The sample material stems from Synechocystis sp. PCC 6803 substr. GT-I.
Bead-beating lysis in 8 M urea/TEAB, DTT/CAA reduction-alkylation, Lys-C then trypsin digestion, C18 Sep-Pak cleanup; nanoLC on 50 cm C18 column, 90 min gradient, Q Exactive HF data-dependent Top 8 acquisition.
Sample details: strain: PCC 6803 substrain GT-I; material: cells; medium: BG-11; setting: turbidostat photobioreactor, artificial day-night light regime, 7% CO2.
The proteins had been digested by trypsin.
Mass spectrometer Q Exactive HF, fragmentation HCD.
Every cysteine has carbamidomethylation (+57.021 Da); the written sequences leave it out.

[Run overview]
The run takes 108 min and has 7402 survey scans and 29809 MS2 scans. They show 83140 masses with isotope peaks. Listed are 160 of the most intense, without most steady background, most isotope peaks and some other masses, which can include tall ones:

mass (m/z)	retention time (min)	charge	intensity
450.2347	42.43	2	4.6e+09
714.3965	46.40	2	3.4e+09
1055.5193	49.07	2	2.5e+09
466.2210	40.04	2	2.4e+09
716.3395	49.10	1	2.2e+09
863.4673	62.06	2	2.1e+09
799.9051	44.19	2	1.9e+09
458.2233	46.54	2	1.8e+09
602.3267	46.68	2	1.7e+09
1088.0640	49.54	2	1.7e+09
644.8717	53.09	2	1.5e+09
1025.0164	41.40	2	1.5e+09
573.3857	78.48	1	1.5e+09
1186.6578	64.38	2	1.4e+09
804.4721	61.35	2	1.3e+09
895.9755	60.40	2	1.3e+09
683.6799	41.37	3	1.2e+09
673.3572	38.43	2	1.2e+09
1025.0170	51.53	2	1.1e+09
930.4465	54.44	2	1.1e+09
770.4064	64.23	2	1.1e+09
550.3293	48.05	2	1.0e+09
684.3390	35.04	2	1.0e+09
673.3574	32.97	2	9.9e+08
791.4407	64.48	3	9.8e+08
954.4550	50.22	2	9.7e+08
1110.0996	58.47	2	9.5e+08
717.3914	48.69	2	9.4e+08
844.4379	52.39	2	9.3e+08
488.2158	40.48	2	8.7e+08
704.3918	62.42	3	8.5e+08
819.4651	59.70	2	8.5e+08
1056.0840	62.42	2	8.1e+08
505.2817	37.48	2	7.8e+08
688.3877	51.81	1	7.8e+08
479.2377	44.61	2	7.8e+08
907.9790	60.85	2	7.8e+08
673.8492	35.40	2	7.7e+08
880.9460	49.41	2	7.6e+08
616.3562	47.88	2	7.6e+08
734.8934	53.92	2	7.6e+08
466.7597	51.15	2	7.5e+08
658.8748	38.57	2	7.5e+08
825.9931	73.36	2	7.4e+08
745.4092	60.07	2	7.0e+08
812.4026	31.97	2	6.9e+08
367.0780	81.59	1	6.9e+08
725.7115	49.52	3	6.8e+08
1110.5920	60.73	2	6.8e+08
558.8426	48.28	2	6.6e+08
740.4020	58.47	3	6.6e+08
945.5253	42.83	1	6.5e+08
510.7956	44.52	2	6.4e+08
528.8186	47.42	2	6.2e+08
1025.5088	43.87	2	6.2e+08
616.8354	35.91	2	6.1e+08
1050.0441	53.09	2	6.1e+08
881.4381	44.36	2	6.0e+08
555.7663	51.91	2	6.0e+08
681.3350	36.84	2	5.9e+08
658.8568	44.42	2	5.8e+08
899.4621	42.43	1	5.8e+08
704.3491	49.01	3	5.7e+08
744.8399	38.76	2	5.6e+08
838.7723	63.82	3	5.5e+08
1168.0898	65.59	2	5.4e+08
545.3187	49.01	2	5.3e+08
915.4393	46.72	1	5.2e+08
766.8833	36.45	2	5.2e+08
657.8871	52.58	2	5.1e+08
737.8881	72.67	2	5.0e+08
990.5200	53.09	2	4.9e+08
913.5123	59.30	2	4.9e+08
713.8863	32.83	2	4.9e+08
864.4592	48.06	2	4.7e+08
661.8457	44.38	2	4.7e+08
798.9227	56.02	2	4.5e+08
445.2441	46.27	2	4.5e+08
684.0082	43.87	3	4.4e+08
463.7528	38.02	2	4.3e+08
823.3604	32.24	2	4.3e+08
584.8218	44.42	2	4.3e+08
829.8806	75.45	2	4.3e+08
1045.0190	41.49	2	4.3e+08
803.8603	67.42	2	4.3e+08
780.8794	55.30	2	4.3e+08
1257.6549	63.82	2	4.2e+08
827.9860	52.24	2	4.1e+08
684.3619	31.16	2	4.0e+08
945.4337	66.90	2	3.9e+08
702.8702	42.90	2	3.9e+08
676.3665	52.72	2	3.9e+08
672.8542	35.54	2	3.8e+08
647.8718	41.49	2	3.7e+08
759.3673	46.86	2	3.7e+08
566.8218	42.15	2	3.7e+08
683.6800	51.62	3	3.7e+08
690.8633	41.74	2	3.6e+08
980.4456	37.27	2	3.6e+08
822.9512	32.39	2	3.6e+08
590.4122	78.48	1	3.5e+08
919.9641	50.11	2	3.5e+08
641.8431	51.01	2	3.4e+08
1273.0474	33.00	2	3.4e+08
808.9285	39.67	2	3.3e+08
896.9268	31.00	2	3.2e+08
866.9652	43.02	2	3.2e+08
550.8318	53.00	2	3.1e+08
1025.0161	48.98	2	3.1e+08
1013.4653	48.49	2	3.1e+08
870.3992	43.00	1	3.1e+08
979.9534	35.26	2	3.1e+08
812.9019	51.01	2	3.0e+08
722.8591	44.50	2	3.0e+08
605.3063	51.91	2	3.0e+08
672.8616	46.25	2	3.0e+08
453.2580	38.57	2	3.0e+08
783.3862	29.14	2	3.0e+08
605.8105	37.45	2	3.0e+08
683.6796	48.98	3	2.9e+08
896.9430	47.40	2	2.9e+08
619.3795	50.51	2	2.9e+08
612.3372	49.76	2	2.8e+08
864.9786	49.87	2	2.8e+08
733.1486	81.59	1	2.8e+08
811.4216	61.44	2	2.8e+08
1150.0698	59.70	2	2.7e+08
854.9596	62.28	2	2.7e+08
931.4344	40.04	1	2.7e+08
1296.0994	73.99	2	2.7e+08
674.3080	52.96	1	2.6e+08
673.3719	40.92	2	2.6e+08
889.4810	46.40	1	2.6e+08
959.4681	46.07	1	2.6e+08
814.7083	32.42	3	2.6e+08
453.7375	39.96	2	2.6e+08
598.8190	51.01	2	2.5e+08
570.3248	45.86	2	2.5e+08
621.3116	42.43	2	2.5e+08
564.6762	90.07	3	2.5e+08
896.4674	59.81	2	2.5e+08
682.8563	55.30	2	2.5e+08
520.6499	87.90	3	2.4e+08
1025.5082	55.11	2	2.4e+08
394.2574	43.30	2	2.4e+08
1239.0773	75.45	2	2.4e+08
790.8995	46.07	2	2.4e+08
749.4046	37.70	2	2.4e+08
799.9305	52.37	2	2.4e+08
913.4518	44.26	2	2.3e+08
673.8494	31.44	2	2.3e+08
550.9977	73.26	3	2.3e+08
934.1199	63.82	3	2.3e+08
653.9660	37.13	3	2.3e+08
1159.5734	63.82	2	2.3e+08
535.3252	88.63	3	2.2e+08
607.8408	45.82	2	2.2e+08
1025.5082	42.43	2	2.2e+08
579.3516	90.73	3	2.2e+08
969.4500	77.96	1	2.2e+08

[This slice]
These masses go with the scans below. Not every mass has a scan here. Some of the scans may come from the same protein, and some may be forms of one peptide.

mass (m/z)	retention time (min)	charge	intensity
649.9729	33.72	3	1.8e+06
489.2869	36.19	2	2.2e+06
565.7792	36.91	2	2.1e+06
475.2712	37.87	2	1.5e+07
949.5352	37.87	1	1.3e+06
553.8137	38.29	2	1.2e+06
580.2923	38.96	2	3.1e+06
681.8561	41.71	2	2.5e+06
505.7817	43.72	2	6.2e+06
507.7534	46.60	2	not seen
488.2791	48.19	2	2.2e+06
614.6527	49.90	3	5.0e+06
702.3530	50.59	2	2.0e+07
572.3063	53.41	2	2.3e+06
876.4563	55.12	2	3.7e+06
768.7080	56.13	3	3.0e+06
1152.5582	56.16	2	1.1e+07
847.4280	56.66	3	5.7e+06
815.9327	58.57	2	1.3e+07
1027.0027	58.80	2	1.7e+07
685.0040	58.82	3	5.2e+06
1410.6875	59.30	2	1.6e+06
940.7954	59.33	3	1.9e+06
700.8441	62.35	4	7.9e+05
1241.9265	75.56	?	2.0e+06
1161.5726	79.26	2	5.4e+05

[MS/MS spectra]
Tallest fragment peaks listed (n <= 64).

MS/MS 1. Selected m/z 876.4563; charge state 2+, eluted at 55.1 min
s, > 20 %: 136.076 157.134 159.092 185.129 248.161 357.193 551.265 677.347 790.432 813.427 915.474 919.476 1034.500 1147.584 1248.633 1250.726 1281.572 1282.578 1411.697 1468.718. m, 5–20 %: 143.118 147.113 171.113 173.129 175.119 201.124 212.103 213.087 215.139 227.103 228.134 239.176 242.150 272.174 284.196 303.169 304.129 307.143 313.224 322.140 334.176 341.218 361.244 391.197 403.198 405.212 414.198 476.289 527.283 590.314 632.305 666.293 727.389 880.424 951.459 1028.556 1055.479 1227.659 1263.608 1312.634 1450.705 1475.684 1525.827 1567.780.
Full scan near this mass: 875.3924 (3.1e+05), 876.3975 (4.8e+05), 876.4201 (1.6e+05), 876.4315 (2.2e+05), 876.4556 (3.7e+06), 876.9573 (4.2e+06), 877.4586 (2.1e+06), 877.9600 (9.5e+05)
What each peak is:
  147.113 y1 +K
  248.161 y2 +T
  361.244 y3 +I
  590.314 y5 +ND
  677.347 y6 +S
  790.432 y7 +I
  919.476 y8 +E
  1034.500 y9 +N[Deamidated]
  1147.584 y10 +L
  1248.633 y11 +T
  1411.697 y12 +Y
  1468.718 y13 +G
  1567.780 y14 +V
  185.129 b2 +LA
  284.196 b3 +V
  341.218 b4 +G
  1450.705 y13-H2O
  157.134 a2
  313.224 a4
  143.118 int AV-CO
  171.113 int AV
  173.129 int IS-CO
  201.124 int IS
  215.139 int TL
  228.134 int AVG
  304.129 int GYT-H2O
  322.140 int GYT
  391.197 int AVGY
  136.076 immonium Y
ID: LAVGYTLN[Deamidated]EISNDITK
Assignment confidence: very strong
Competing matches: n/a

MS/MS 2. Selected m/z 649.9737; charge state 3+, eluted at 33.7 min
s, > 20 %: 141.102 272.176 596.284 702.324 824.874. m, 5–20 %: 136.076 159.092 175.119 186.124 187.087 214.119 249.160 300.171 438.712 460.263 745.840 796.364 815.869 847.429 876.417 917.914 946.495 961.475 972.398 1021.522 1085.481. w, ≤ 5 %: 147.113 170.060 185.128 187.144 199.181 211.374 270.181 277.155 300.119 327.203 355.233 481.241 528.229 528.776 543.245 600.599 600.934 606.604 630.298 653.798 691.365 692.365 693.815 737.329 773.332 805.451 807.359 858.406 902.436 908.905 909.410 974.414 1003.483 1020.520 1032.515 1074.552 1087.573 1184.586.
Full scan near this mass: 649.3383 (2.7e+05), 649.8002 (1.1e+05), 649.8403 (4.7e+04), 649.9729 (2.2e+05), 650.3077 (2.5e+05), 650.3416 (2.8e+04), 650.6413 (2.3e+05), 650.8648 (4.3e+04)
What each peak is:
  175.119 y1 +R
  460.263 y3 +RE
  876.417 y7
  438.712 y7²⁺
  596.284 y10²⁺ +SID
  653.798 y11²⁺ +D
  702.324 y12²⁺ +P
  745.840 y13²⁺ +S
  796.364 y14²⁺ +T
  824.874 y15²⁺ +G
  917.914 y16²⁺ +W
  300.171 b2 +IW
  858.406 y7-H2O
  974.414 y8-NH3
  693.815 y12-NH3²⁺
  737.329 y13-NH3²⁺
  815.869 y15-H2O²⁺
  908.905 y16-H2O²⁺
  909.410 y16-NH3²⁺
  272.176 a2
  300.119 int SPD
  528.229 int PDSID
  159.092 immonium W
ID: IWGTSPDSIDTAEDRER
Assignment confidence: very strong
Competing matches: n/a
Likely co-fragmented peptide: LLQVTDTVQQR, charge 2, m/z 650.86; its peaks: b3 355.233, y7 847.429, y8 946.495, y9 1074.552

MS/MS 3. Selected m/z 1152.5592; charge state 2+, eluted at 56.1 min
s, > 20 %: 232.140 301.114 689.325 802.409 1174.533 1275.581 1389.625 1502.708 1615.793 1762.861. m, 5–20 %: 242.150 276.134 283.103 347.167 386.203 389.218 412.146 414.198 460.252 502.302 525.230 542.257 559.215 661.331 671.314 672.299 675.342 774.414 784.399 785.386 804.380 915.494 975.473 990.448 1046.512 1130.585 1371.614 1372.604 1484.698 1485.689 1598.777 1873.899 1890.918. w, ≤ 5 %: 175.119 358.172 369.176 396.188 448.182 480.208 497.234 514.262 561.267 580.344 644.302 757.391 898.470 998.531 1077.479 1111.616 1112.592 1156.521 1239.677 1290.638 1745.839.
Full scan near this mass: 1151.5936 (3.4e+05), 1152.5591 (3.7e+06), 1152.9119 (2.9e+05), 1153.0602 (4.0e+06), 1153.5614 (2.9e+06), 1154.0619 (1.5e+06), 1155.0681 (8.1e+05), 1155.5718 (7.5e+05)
What each peak is:
  175.119 y1 +R
  232.140 y2 +G
  347.167 y3 +D
  460.252 y4 +L
  675.342 y6 +SQ
  804.380 y7 +E
  990.448 y9 +GE
  1077.479 y10 +S
  1174.533 y11 +P
  1275.581 y12 +T
  1389.625 y13 +N
  1502.708 y14 +I
  1615.793 y15 +I
  1762.861 y16 +F
  1890.918 y17 +Q
  301.114 b3 +N[Deamidated]GQ
  414.198 b4 +I
  542.257 b5 +Q
  689.325 b6 +F
  802.409 b7 +I
  915.494 b8 +I
  1130.585 b10 +NT
  1156.521 y11-H2O
  1371.614 y13-H2O
  1372.604 y13-NH3
  1484.698 y14-H2O
  1485.689 y14-NH3
  1598.777 y15-NH3
  1745.839 y16-NH3
  1873.899 y17-NH3
  283.103 b3-H2O
  396.188 b4-H2O
  525.230 b5-NH3
  671.314 b6-H2O
  672.299 b6-NH3
  784.399 b7-H2O
  785.386 b7-NH3
  898.470 b8-NH3
  386.203 a4
  514.262 a5
  661.331 a6
  774.414 a7
  242.150 int QI
  276.134 int QF
  389.218 int IQF
  502.302 int IQFI
ID: N[Deamidated]GQIQFIINTPSGEESQLDGR
Assignment confidence: strong
Competing matches: NGQ[Deamidated]IQFIINTPSGEESQLDGR (very weak)

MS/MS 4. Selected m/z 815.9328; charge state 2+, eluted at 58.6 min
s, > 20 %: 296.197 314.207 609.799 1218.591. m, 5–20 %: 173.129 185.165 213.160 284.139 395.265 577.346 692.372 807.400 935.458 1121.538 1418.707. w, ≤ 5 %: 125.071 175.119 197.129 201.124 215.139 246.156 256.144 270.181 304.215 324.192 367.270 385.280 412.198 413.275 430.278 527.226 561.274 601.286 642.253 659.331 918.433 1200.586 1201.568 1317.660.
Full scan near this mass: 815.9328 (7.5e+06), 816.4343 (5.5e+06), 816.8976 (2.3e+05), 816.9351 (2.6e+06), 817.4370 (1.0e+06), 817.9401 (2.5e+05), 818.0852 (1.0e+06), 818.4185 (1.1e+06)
What each peak is:
  175.119 y1 +R
  246.156 y2 +A
  430.278 y4 +AL
  577.346 y5 +F
  692.372 y6 +D
  807.400 y7 +D
  935.458 y8 +Q
  1121.538 y9 +W
  561.274 y9²⁺
  1218.591 y10 +P
  609.799 y10²⁺
  1317.660 y11 +V
  659.331 y11²⁺
  1418.707 y12 +T
  213.160 b2 +VI
  314.207 b3 +T
  413.275 b4 +V
  918.433 y8-NH3
  1200.586 y10-H2O
  601.286 y10-NH3²⁺
  296.197 b3-H2O
  395.265 b4-H2O
  185.165 a2
  385.280 a4
  173.129 int TV-CO
  197.129 int VP
  201.124 int TV
  215.139 int IT
  256.144 int PW-CO
  284.139 int PW
  412.198 int PWQ
  527.226 int PWQD
  642.253 int PWQDD
ID: VITVPWQDDFALAR
Assignment confidence: very strong
Competing matches: n/a

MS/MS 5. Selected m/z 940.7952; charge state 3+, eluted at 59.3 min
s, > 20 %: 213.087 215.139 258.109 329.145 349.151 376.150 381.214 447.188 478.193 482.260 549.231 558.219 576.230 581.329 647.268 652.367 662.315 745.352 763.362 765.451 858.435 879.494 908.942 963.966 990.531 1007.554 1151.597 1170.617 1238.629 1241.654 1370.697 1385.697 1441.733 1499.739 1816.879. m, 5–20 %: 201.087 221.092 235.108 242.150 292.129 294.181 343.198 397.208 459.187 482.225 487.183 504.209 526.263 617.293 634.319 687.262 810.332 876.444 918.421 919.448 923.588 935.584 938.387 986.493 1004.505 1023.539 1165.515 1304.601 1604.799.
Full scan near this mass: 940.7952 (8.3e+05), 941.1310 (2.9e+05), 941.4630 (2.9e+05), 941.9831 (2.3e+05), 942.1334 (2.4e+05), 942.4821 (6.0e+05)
What each peak is:
  294.181 y2 +FK
  381.214 y3 +S
  482.260 y4 +T
  581.329 y5 +V
  652.367 y6 +A
  765.451 y7 +L
  879.494 y8 +N
  1007.554 y9 +Q
  1170.617 y10 +Y
  1241.654 y11 +A
  1370.697 y12 +E
  1441.733 y13 +A
  1604.799 y14 +Y
  1816.879 y16 +PD
  908.942 y16²⁺
  221.092 b2 +GY
  349.151 b3 +Q
  478.193 b4 +E
  549.231 b5 +A
  662.315 b6 +I
  763.362 b7 +T
  876.444 b8 +L
  1004.505 b9 +Q
  990.531 y9-NH3
  963.966 y17-H2O²⁺
  745.352 b7-H2O
  858.435 b8-H2O
  986.493 b9-H2O
  634.319 a6
  201.087 int EA
  213.087 int PD
  215.139 int IT
  235.108 int YA
  242.150 int LQ
  258.109 int QE
  292.129 int YQ
  329.145 int QEA
  343.198 int TLQ
  376.150 int PDY
  447.188 int PDYA
  504.209 int QPDY
  576.230 int PDYAE
  647.268 int PDYAEA
ID: GYQEAITLQPDYAEAYQNLAVTSFK
Assignment confidence: very strong
Competing matches: n/a

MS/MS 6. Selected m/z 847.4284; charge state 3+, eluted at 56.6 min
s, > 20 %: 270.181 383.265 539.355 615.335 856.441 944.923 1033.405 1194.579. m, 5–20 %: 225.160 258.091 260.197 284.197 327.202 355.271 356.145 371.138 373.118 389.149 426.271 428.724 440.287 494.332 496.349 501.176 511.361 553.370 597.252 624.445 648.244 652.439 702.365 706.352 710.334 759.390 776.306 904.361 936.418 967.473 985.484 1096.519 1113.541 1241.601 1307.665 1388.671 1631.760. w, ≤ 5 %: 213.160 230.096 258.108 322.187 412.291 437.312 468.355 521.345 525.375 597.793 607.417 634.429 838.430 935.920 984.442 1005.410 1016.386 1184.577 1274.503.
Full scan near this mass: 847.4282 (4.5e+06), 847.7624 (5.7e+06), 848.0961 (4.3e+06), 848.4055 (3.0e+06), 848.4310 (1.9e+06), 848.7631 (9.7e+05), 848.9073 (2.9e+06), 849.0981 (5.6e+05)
What each peak is: -
ID: no peptide assigned
Seems to contain ions of: EMQLPIYDPATDFR, charge 2, m/z 848.41; its peaks: y2 322.187, b3 389.149, y6 706.352, y8 984.442, y10 1194.579, y11 1307.665

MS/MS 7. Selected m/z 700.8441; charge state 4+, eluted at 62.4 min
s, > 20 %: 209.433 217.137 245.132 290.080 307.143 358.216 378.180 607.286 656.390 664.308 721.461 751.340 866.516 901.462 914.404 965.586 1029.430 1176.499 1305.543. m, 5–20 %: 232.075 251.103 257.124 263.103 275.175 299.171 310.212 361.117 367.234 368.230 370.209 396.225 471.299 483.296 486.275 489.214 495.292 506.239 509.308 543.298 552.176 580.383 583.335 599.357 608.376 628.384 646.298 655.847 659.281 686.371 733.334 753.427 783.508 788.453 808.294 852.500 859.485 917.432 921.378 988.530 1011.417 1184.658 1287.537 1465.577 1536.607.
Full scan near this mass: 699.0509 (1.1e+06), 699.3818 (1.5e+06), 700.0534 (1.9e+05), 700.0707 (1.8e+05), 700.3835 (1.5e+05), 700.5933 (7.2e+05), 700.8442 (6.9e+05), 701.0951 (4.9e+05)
What each peak is:
  307.143 y2 +CK
  378.180 y3 +A
  506.239 y4 +Q
  607.286 y5 +T
  664.308 y6 +G
  751.340 y7 +S
  914.404 y8 +Y
  1029.430 y9 +D
  1176.499 y10 +F
  1305.543 y11 +E
  1465.577 y12 +C
  1536.607 y13 +A
  245.132 b2 +IM
  358.216 b3 +I
  471.299 b4 +L
  599.357 b6 +GA
  753.427 b8 +GP
  866.516 b9 +I
  965.586 b10 +V
  489.214 y4-NH3
  646.298 y6-H2O
  733.334 y7-H2O
  1011.417 y9-H2O
  1287.537 y11-H2O
  217.137 a2
  232.075 int AC
  251.103 int YS
  257.124 int GQA
  263.103 int FD
  290.080 int CE
  299.171 int IGQ
  310.212 int PIV
  361.117 int ACE
  367.234 int GPIV
  370.209 int IGQA
  552.176 int CEFD
  608.376 int PIVIGQ
ID: IMILGAGPIVIGQACEFDYSGTQACK at M+1
Assignment confidence: very strong
Competing matches: n/a

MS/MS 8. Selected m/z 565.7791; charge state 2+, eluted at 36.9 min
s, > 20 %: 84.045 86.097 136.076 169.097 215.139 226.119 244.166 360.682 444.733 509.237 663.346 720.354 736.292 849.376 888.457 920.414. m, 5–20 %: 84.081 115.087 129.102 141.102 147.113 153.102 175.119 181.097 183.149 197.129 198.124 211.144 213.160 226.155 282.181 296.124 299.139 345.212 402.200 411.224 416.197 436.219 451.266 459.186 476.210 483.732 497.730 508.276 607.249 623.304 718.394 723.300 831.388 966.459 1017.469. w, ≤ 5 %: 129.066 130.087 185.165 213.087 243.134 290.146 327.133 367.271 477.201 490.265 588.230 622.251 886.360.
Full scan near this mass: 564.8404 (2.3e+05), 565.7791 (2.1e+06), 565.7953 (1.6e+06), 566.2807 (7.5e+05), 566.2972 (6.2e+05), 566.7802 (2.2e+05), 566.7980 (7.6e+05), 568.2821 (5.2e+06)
What each peak is:
  175.119 y1 +R
  290.146 y2 +D
  476.210 y4 +GE
  607.249 y5 +M
  736.292 y6 +E
  849.376 y7 +I
  920.414 y8 +A
  1017.469 y9 +P
  509.237 y9²⁺
  211.144 b2 +LP
  282.181 b3 +A
  459.186 y4-NH3
  183.149 a2
  411.224 int PAIE
  84.045 immonium E-H2O
  86.097 immonium L/I
ID: LPAIEMGEDR
Assignment confidence: very strong
Competing matches: n/a

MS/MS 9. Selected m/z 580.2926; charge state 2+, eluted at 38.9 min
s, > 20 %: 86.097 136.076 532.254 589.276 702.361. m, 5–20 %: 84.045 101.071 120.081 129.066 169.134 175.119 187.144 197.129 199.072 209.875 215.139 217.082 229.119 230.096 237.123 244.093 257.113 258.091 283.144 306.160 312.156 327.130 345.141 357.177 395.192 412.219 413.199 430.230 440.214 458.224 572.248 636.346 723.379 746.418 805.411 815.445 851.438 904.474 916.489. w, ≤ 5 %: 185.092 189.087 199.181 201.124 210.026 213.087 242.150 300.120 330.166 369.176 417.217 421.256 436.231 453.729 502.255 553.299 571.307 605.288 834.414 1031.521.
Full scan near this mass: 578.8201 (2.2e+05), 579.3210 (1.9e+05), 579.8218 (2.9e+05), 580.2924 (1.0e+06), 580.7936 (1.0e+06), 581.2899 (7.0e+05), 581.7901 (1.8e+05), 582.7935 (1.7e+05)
What each peak is:
  175.119 y1 +R
  306.160 y2 +M
  532.254 y4 +PE
  589.276 y5 +G
  702.361 y6 +L
  815.445 y7 +L
  916.489 y8 +T
  1031.521 y9 +D
  129.066 b2 +GA
  244.093 b3 +D
  345.141 b4 +T
  458.224 b5 +L
  571.307 b6 +L
  572.248 y5-NH3
  327.130 b4-H2O
  440.214 b5-H2O
  553.299 b6-H2O
  101.071 a2
  430.230 a5
  187.144 int TL-CO
  189.087 int DT-CO
  197.129 int TL-H2O
  199.072 int DT-H2O
  215.139 int TL
  217.082 int DT
  312.156 int DTL-H2O
  330.166 int DTL
  84.045 immonium E-H2O
  86.097 immonium L/I
ID: GADTLLGPEMR
Assignment confidence: very strong
Competing matches: n/a

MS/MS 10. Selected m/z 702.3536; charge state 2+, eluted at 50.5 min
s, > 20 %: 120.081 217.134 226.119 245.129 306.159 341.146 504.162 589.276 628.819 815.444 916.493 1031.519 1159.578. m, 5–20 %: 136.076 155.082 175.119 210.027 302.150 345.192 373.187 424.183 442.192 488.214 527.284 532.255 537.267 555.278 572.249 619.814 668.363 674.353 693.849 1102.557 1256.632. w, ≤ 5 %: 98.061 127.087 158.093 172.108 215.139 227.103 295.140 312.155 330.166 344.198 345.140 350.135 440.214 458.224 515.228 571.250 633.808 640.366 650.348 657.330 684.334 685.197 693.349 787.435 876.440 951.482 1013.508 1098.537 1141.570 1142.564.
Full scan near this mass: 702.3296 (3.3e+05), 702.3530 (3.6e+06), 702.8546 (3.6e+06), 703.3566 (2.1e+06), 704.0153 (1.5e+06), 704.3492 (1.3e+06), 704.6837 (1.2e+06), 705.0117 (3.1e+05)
Compared with scan 9, the neutral mass is about 244.12 Da heavier. Shared peaks include that scan's y1, y2, y4, y5, y8 and y9. Shifted by that mass: scan 9's b2 to 373.187 (b4 here), b3 to 488.214 (b5 here).
What each peak is:
  175.119 y1 +R
  306.159 y2 +M
  532.255 y4 +PE
  589.276 y5 +G
  916.493 y8 +TLL
  1031.519 y9 +D
  1102.557 y10 +A
  1159.578 y11 +G
  1256.632 y12 +P
  628.819 y12²⁺
  245.129 b2 +FP
  302.150 b3 +G
  373.187 b4 +A
  488.214 b5 +D
  1098.537 b11
  158.093 y1-NH3
  515.228 y4-NH3
  572.249 y5-NH3
  1013.508 y9-H2O
  1141.570 y11-H2O
  619.814 y12-H2O²⁺
  571.250 b6-H2O
  684.334 b7-H2O
  217.134 a2
  345.192 a4
  693.349 prec-H2O²⁺
  127.087 int PG-CO
  155.082 int PG
  215.139 int TL
  226.119 int PGA
  227.103 int PE
  312.155 int DTL-H2O
  330.166 int DTL
  341.146 int PGAD
  345.140 int GADT
  442.192 int PGADT
  555.278 int PGADTL
  120.081 immonium F
  693.849 prec-H2O²⁺+i
  1142.564 y11-H2O+i
ID: FPGADTLLGPEMR
Assignment confidence: very strong
Competing matches: n/a

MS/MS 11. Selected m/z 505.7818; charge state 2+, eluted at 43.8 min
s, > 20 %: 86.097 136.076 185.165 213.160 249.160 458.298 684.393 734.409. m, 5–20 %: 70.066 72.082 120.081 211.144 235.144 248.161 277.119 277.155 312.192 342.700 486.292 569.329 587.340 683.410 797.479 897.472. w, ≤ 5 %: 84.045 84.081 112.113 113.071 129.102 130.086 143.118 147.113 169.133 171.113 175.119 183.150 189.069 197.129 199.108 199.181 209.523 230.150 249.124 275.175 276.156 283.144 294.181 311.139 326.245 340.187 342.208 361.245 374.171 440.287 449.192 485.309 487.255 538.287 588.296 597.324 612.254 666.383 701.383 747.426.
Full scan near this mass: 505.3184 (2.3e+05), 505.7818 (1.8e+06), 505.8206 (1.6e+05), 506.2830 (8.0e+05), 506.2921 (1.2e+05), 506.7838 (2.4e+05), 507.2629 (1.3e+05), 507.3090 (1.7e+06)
What each peak is:
  147.113 y1 +K
  248.161 y2 +T
  361.245 y3 +L
  458.298 y4 +P
  587.340 y5 +E
  734.409 y6 +F
  897.472 y7 +Y
  277.155 b2 +LY
  129.102 y1-H2O
  130.086 y1-NH3
  230.150 y2-H2O
  440.287 y4-H2O
  569.329 y5-H2O
  249.160 a2
  183.150 int PL-CO
  211.144 int PL
  249.124 int FE-CO
  277.119 int FE
  283.144 int YF-CO
  294.181 int PLT-H2O
  311.139 int YF
  312.192 int PLT
  340.187 int EPL
  374.171 int FEP
  487.255 int FEPL
  70.066 immonium P
  84.045 immonium E-H2O
  84.081 immonium K-NH3
  86.097 immonium L/I
  120.081 immonium F
  136.076 immonium Y
ID: LYFEPLTK
Assignment confidence: very strong
Competing matches: n/a

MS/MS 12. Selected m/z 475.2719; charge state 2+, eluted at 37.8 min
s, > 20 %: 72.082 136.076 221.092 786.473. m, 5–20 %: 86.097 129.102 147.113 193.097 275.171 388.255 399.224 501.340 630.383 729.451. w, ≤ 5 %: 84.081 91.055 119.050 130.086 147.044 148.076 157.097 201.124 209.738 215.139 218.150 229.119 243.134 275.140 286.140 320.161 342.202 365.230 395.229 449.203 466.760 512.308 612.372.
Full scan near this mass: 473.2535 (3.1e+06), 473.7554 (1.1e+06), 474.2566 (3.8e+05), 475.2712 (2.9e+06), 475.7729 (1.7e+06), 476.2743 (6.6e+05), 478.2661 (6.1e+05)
What each peak is:
  147.113 y1 +K
  218.150 y2 +A
  275.171 y3 +G
  388.255 y4 +I
  501.340 y5 +L
  630.383 y6 +E
  729.451 y7 +V
  365.230 y7²⁺
  786.473 y8 +G
  221.092 b2 +YG
  320.161 b3 +V
  449.203 b4 +E
  129.102 y1-H2O
  130.086 y1-NH3
  201.124 y2-NH3
  612.372 y6-H2O
  193.097 a2
  466.760 prec-NH3²⁺
  157.097 int GV
  215.139 int EL-CO
  229.119 int VE
  243.134 int EL
  286.140 int GVE
  342.202 int VEL
  399.224 int GVEL
  72.082 immonium V
  84.081 immonium K-NH3
  86.097 immonium L/I
  136.076 immonium Y
ID: YGVELIGAK
Assignment confidence: very strong
Competing matches: n/a

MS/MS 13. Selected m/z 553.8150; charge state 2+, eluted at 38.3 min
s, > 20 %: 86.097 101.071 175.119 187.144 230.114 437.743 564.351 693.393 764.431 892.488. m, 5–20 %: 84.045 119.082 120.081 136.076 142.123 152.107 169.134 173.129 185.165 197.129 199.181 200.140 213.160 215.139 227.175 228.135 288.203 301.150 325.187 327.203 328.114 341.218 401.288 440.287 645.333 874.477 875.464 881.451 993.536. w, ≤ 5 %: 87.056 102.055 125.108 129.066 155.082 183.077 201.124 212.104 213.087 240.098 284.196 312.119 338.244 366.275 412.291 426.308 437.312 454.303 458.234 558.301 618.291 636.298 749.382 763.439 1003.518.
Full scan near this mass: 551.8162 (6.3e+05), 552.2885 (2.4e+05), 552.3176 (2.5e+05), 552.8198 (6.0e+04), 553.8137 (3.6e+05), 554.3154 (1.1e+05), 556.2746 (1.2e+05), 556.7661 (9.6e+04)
What each peak is:
  175.119 y1 +R
  288.203 y2 +L
  401.288 y3 +L
  564.351 y4 +Y
  693.393 y5 +E
  764.431 y6 +A
  892.488 y7 +Q
  993.536 y8 +T
  215.139 b2 +LT
  874.477 y7-H2O
  875.464 y7-NH3
  437.743 y7-H2O²⁺
  197.129 b2-H2O
  325.187 b3-H2O
  187.144 a2
  199.181 int LL-CO
  212.104 int TQ-H2O
  227.175 int LL
  230.114 int TQ
  301.150 int TQA
  84.045 immonium E-H2O
  86.097 immonium L/I
  101.071 immonium Q
  102.055 immonium E
  136.076 immonium Y
ID: LTQAEYLLR
Assignment confidence: very strong
Competing matches: n/a

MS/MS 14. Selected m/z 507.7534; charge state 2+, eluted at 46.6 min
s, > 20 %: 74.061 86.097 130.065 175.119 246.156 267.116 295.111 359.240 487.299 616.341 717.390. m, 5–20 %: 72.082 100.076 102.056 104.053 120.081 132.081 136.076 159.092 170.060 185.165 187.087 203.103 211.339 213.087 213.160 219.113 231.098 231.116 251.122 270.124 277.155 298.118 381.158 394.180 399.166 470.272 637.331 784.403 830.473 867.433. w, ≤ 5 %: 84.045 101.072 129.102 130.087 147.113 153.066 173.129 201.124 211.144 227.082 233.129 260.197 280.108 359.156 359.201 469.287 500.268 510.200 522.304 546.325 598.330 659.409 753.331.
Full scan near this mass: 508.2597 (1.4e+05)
What each peak is:
  175.119 y1 +R
  246.156 y2 +A
  359.240 y3 +L
  487.299 y4 +Q
  616.341 y5 +E
  717.390 y6 +T
  359.201 y6²⁺
  298.118 b2 +[Gln->pyro-Glu]-QW
  399.166 b3 +T
  469.287 y4-H2O
  470.272 y4-NH3
  598.330 y5-H2O
  280.108 b2-H2O
  381.158 b3-H2O
  510.200 b4-H2O
  84.045 a1
  270.124 a2
  359.156 int TEQ
  74.061 immonium T
  86.097 immonium L/I
  101.072 immonium Q
  102.056 immonium E
  159.092 immonium W
ID: [Gln->pyro-Glu]-QWTEQLAR
Assignment confidence: very strong
Competing matches: n/a

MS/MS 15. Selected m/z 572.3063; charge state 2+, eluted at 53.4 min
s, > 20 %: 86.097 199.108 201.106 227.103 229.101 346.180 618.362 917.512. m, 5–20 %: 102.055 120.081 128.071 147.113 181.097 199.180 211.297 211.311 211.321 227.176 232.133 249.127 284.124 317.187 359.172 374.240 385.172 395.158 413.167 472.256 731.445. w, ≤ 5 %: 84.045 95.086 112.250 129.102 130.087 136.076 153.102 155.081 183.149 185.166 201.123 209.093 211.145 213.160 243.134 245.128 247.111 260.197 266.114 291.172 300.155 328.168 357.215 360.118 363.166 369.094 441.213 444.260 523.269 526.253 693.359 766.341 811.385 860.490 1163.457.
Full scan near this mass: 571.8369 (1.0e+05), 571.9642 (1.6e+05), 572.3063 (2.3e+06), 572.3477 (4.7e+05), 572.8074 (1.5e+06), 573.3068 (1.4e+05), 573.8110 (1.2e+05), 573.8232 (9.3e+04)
What each peak is: -
ID: no reliable match

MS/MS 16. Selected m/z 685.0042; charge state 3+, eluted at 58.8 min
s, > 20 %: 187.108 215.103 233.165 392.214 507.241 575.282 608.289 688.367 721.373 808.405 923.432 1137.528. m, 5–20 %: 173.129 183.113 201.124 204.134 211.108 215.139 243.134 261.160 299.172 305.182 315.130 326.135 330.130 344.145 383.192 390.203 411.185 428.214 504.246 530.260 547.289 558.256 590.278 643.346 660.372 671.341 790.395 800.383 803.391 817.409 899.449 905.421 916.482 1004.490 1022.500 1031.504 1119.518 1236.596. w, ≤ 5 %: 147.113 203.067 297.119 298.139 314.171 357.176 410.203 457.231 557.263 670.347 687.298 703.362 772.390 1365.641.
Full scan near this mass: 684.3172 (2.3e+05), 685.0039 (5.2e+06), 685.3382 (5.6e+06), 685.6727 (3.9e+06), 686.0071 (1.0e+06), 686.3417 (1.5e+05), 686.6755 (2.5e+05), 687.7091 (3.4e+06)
What each peak is:
  147.113 y1 +K
  204.134 y2 +G
  305.182 y3 +T
  392.214 y4 +S
  507.241 y5 +D
  608.289 y6 +T
  721.373 y7 +L
  808.405 y8 +S
  923.432 y9 +D
  1022.500 y10 +V
  1137.528 y11 +D
  1236.596 y12 +V
  1365.641 y13 +E
  261.160 b2 +FL
  390.203 b3 +E
  504.246 b4 +N
  575.282 b5 +A
  688.367 b6 +I
  817.409 b7 +E
  916.482 b8 +V
  1031.504 b9 +D
  187.108 y2-NH3
  590.278 y6-H2O
  703.362 y7-H2O
  790.395 y8-H2O
  905.421 y9-H2O
  1004.490 y10-H2O
  1119.518 y11-H2O
  558.256 b5-NH3
  671.341 b6-NH3
  800.383 b7-NH3
  899.449 b8-NH3
  233.165 a2
  547.289 a5
  660.372 a6
  173.129 int SL-CO
  183.113 int SL-H2O
  201.124 int SL
  203.067 int DS
  215.103 int VD
  215.139 int LT
  243.134 int LE
  297.119 int ENA-H2O
  299.172 int NAI
  314.171 int AIE
  315.130 int ENA
  326.135 int EVD-H2O
  330.130 int DVD
  344.145 int EVD
  357.176 int LEN
  428.214 int LENA
  457.231 int IEVD
ID: FLENAIEVDVDSLTDSTGK
Assignment confidence: very strong
Competing matches: n/a

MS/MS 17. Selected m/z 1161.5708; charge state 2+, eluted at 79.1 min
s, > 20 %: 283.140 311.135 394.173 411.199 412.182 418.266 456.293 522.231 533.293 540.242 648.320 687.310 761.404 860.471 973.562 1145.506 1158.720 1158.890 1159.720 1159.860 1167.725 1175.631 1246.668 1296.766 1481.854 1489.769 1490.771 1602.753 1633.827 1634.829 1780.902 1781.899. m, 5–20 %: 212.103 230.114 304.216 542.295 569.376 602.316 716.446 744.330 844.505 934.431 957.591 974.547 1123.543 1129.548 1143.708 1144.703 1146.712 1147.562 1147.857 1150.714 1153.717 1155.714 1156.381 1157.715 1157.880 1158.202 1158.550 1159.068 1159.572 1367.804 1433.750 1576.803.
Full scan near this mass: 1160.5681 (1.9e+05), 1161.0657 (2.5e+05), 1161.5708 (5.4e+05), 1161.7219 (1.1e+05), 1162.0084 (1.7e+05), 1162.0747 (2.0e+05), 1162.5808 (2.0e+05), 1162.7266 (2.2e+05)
What each peak is: -
ID: no peptide assigned
Seems to contain ions of: GVTVNAVAPGFIATDMTENLNAEPILQFIPLAR, charge 3, m/z 1161.62; its peaks: y4 456.293, b6 542.295, y5 569.376, y6 716.446, y7 844.505, y8 957.591, y10 1167.725, y11 1296.766, y12 1367.804, y13 1481.854

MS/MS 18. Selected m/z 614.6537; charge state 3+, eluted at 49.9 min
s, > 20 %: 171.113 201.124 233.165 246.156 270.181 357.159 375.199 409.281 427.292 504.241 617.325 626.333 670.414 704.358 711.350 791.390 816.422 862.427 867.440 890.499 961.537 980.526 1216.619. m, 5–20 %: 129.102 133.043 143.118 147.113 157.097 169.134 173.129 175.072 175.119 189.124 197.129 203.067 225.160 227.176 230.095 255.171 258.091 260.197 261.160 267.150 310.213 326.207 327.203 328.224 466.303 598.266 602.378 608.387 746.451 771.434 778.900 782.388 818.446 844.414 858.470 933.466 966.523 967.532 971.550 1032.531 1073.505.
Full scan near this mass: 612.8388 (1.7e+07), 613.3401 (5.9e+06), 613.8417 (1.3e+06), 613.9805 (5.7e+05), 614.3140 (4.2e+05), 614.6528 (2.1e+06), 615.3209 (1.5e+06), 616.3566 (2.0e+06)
What each peak is:
  175.119 y1 +R
  246.156 y2 +A
  375.199 y3 +E
  504.241 y4 +E
  617.325 y5 +I
  704.358 y6 +S
  791.390 y7 +S
  862.427 y8 +A
  1032.531 y10 +GI
  1216.619 y12 +PS
  171.113 b2 +IG
  270.181 b3 +V
  466.303 b5 +PV
  626.333 b6 +C
  867.440 b9 +PSG
  980.526 b10 +I
  844.414 y8-H2O
  143.118 a2
  129.102 int GV-CO
  157.097 int GV
  169.134 int VP-CO
  173.129 int SI-CO
  175.072 int SS
  197.129 int VP
  201.124 int SI
  230.095 int CP-CO
  258.091 int CP
  357.159 int PVC
  598.266 int PVCPSG
  133.043 immonium C(cam)
ID: IGVPVCPSGIASSIEEAR
Assignment confidence: very strong
Competing matches: n/a

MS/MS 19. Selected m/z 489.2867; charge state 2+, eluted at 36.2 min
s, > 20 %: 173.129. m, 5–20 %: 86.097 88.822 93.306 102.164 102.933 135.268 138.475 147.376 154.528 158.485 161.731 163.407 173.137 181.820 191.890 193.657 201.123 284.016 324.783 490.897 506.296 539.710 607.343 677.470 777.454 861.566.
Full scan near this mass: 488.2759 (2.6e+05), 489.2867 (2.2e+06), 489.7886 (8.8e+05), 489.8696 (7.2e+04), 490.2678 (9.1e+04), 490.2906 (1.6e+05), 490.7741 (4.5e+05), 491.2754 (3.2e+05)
What each peak is:
  506.296 y4
  607.343 y5 +T
  777.454 y7 +GI
  201.123 b2 +SL
  173.129 a2
  86.097 immonium L/I
ID: SLGITPVYK
Assignment confidence: strong
Competing matches: n/a

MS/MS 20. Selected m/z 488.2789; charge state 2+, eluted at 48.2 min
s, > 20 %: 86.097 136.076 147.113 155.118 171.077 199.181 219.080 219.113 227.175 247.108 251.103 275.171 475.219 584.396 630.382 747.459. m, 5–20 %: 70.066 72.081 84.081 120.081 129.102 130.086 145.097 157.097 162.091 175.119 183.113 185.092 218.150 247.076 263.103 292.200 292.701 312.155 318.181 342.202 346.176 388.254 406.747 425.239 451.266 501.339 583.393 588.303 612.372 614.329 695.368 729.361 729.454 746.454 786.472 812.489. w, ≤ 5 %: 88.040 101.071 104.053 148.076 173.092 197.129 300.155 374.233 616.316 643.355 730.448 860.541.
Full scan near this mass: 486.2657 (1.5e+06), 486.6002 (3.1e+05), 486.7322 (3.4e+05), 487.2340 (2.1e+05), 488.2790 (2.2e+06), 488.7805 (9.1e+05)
Compared with scan 12, the neutral mass is about 26.01 Da heavier. Shared peaks include scan 12's y1, y2, y3, y4, y5, y6, y7 and y8. Moved by the same mass: that scan's b2 to 247.108, b3 to 346.176, b4 to 475.219.
What each peak is:
  147.113 y1 +K
  218.150 y2 +A
  275.171 y3 +G
  388.254 y4 +I
  501.339 y5 +L
  630.382 y6 +E
  729.454 y7 +V
  786.472 y8 +G
  247.108 b2 +[Delta:H(2)C(2)]-YG
  346.176 b3 +V
  475.219 b4 +E
  588.303 b5 +L
  129.102 y1-H2O
  130.086 y1-NH3
  612.372 y6-H2O
  162.091 a1
  219.113 a2
  318.181 a3
  157.097 int GV
  199.181 int LI-CO
  227.175 int LI
  342.202 int VEL
  72.081 immonium V
  84.081 immonium K-NH3
  86.097 immonium L/I
  136.076 immonium Y
ID: [Delta:H(2)C(2)]-YGVELIGAK
Assignment confidence: strong
Competing matches: n/a

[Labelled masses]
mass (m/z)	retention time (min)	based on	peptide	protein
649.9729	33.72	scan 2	IWGTSPDSIDTAEDRER	carB
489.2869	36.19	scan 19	SLGITPVYK	carB
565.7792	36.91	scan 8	LPAIEMGEDR	carB
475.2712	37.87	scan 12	YGVELIGAK	carB
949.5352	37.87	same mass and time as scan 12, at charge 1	YGVELIGAK	carB
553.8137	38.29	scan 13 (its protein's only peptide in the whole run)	LTQAEYLLR	histidine kinase (Q6YS03) (rests on one peptide)
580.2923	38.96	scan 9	GADTLLGPEMR	carB
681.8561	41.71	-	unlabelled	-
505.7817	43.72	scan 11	LYFEPLTK	carB
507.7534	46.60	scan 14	[Gln->pyro-Glu]-QWTEQLAR	carB
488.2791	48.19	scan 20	[Delta:H(2)C(2)]-YGVELIGAK	carB
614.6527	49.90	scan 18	IGVPVCPSGIASSIEEAR	carB
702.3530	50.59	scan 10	FPGADTLLGPEMR	carB
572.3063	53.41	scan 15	unlabelled	-
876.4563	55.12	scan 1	LAVGYTLN[Deamidated]EISNDITK	carB
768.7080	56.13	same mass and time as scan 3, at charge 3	N[Deamidated]GQIQFIINTPSGEESQLDGR (site uncertain)	carB
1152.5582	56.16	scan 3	N[Deamidated]GQIQFIINTPSGEESQLDGR (site uncertain)	carB
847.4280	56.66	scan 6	unlabelled	-
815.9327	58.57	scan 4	VITVPWQDDFALAR	Slr0626 protein (Q55870)
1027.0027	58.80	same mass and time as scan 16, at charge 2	FLENAIEVDVDSLTDSTGK	carB
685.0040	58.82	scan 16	FLENAIEVDVDSLTDSTGK	carB
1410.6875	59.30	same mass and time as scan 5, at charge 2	GYQEAITLQPDYAEAYQNLAVTSFK	Slr0626 protein (Q55870)
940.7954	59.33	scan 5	GYQEAITLQPDYAEAYQNLAVTSFK	Slr0626 protein (Q55870)
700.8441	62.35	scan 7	IMILGAGPIVIGQACEFDYSGTQACK at M+1	carB
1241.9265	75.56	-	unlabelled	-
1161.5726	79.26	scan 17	unlabelled	-

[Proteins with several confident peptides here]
- Scans 1, 2, 3, 7, 8, 9, 10, 11, 12, 14, 16, 18, 19 and 20: 13 peptides of Carbamoyl phosphate synthase large chain (carB, Q55756). These scans cover residues 10-35, 111-129, 139-156, 327-342, 518-526, 615-622, 668-684, 762-780, 819-826, 908-920 and 1016-1036 of its 1081 residues.
- Scans 4 and 5: 2 peptides of Slr0626 protein (slr0626, Q55870). These scans cover residues 55-68 and 335-359 of its 398 residues.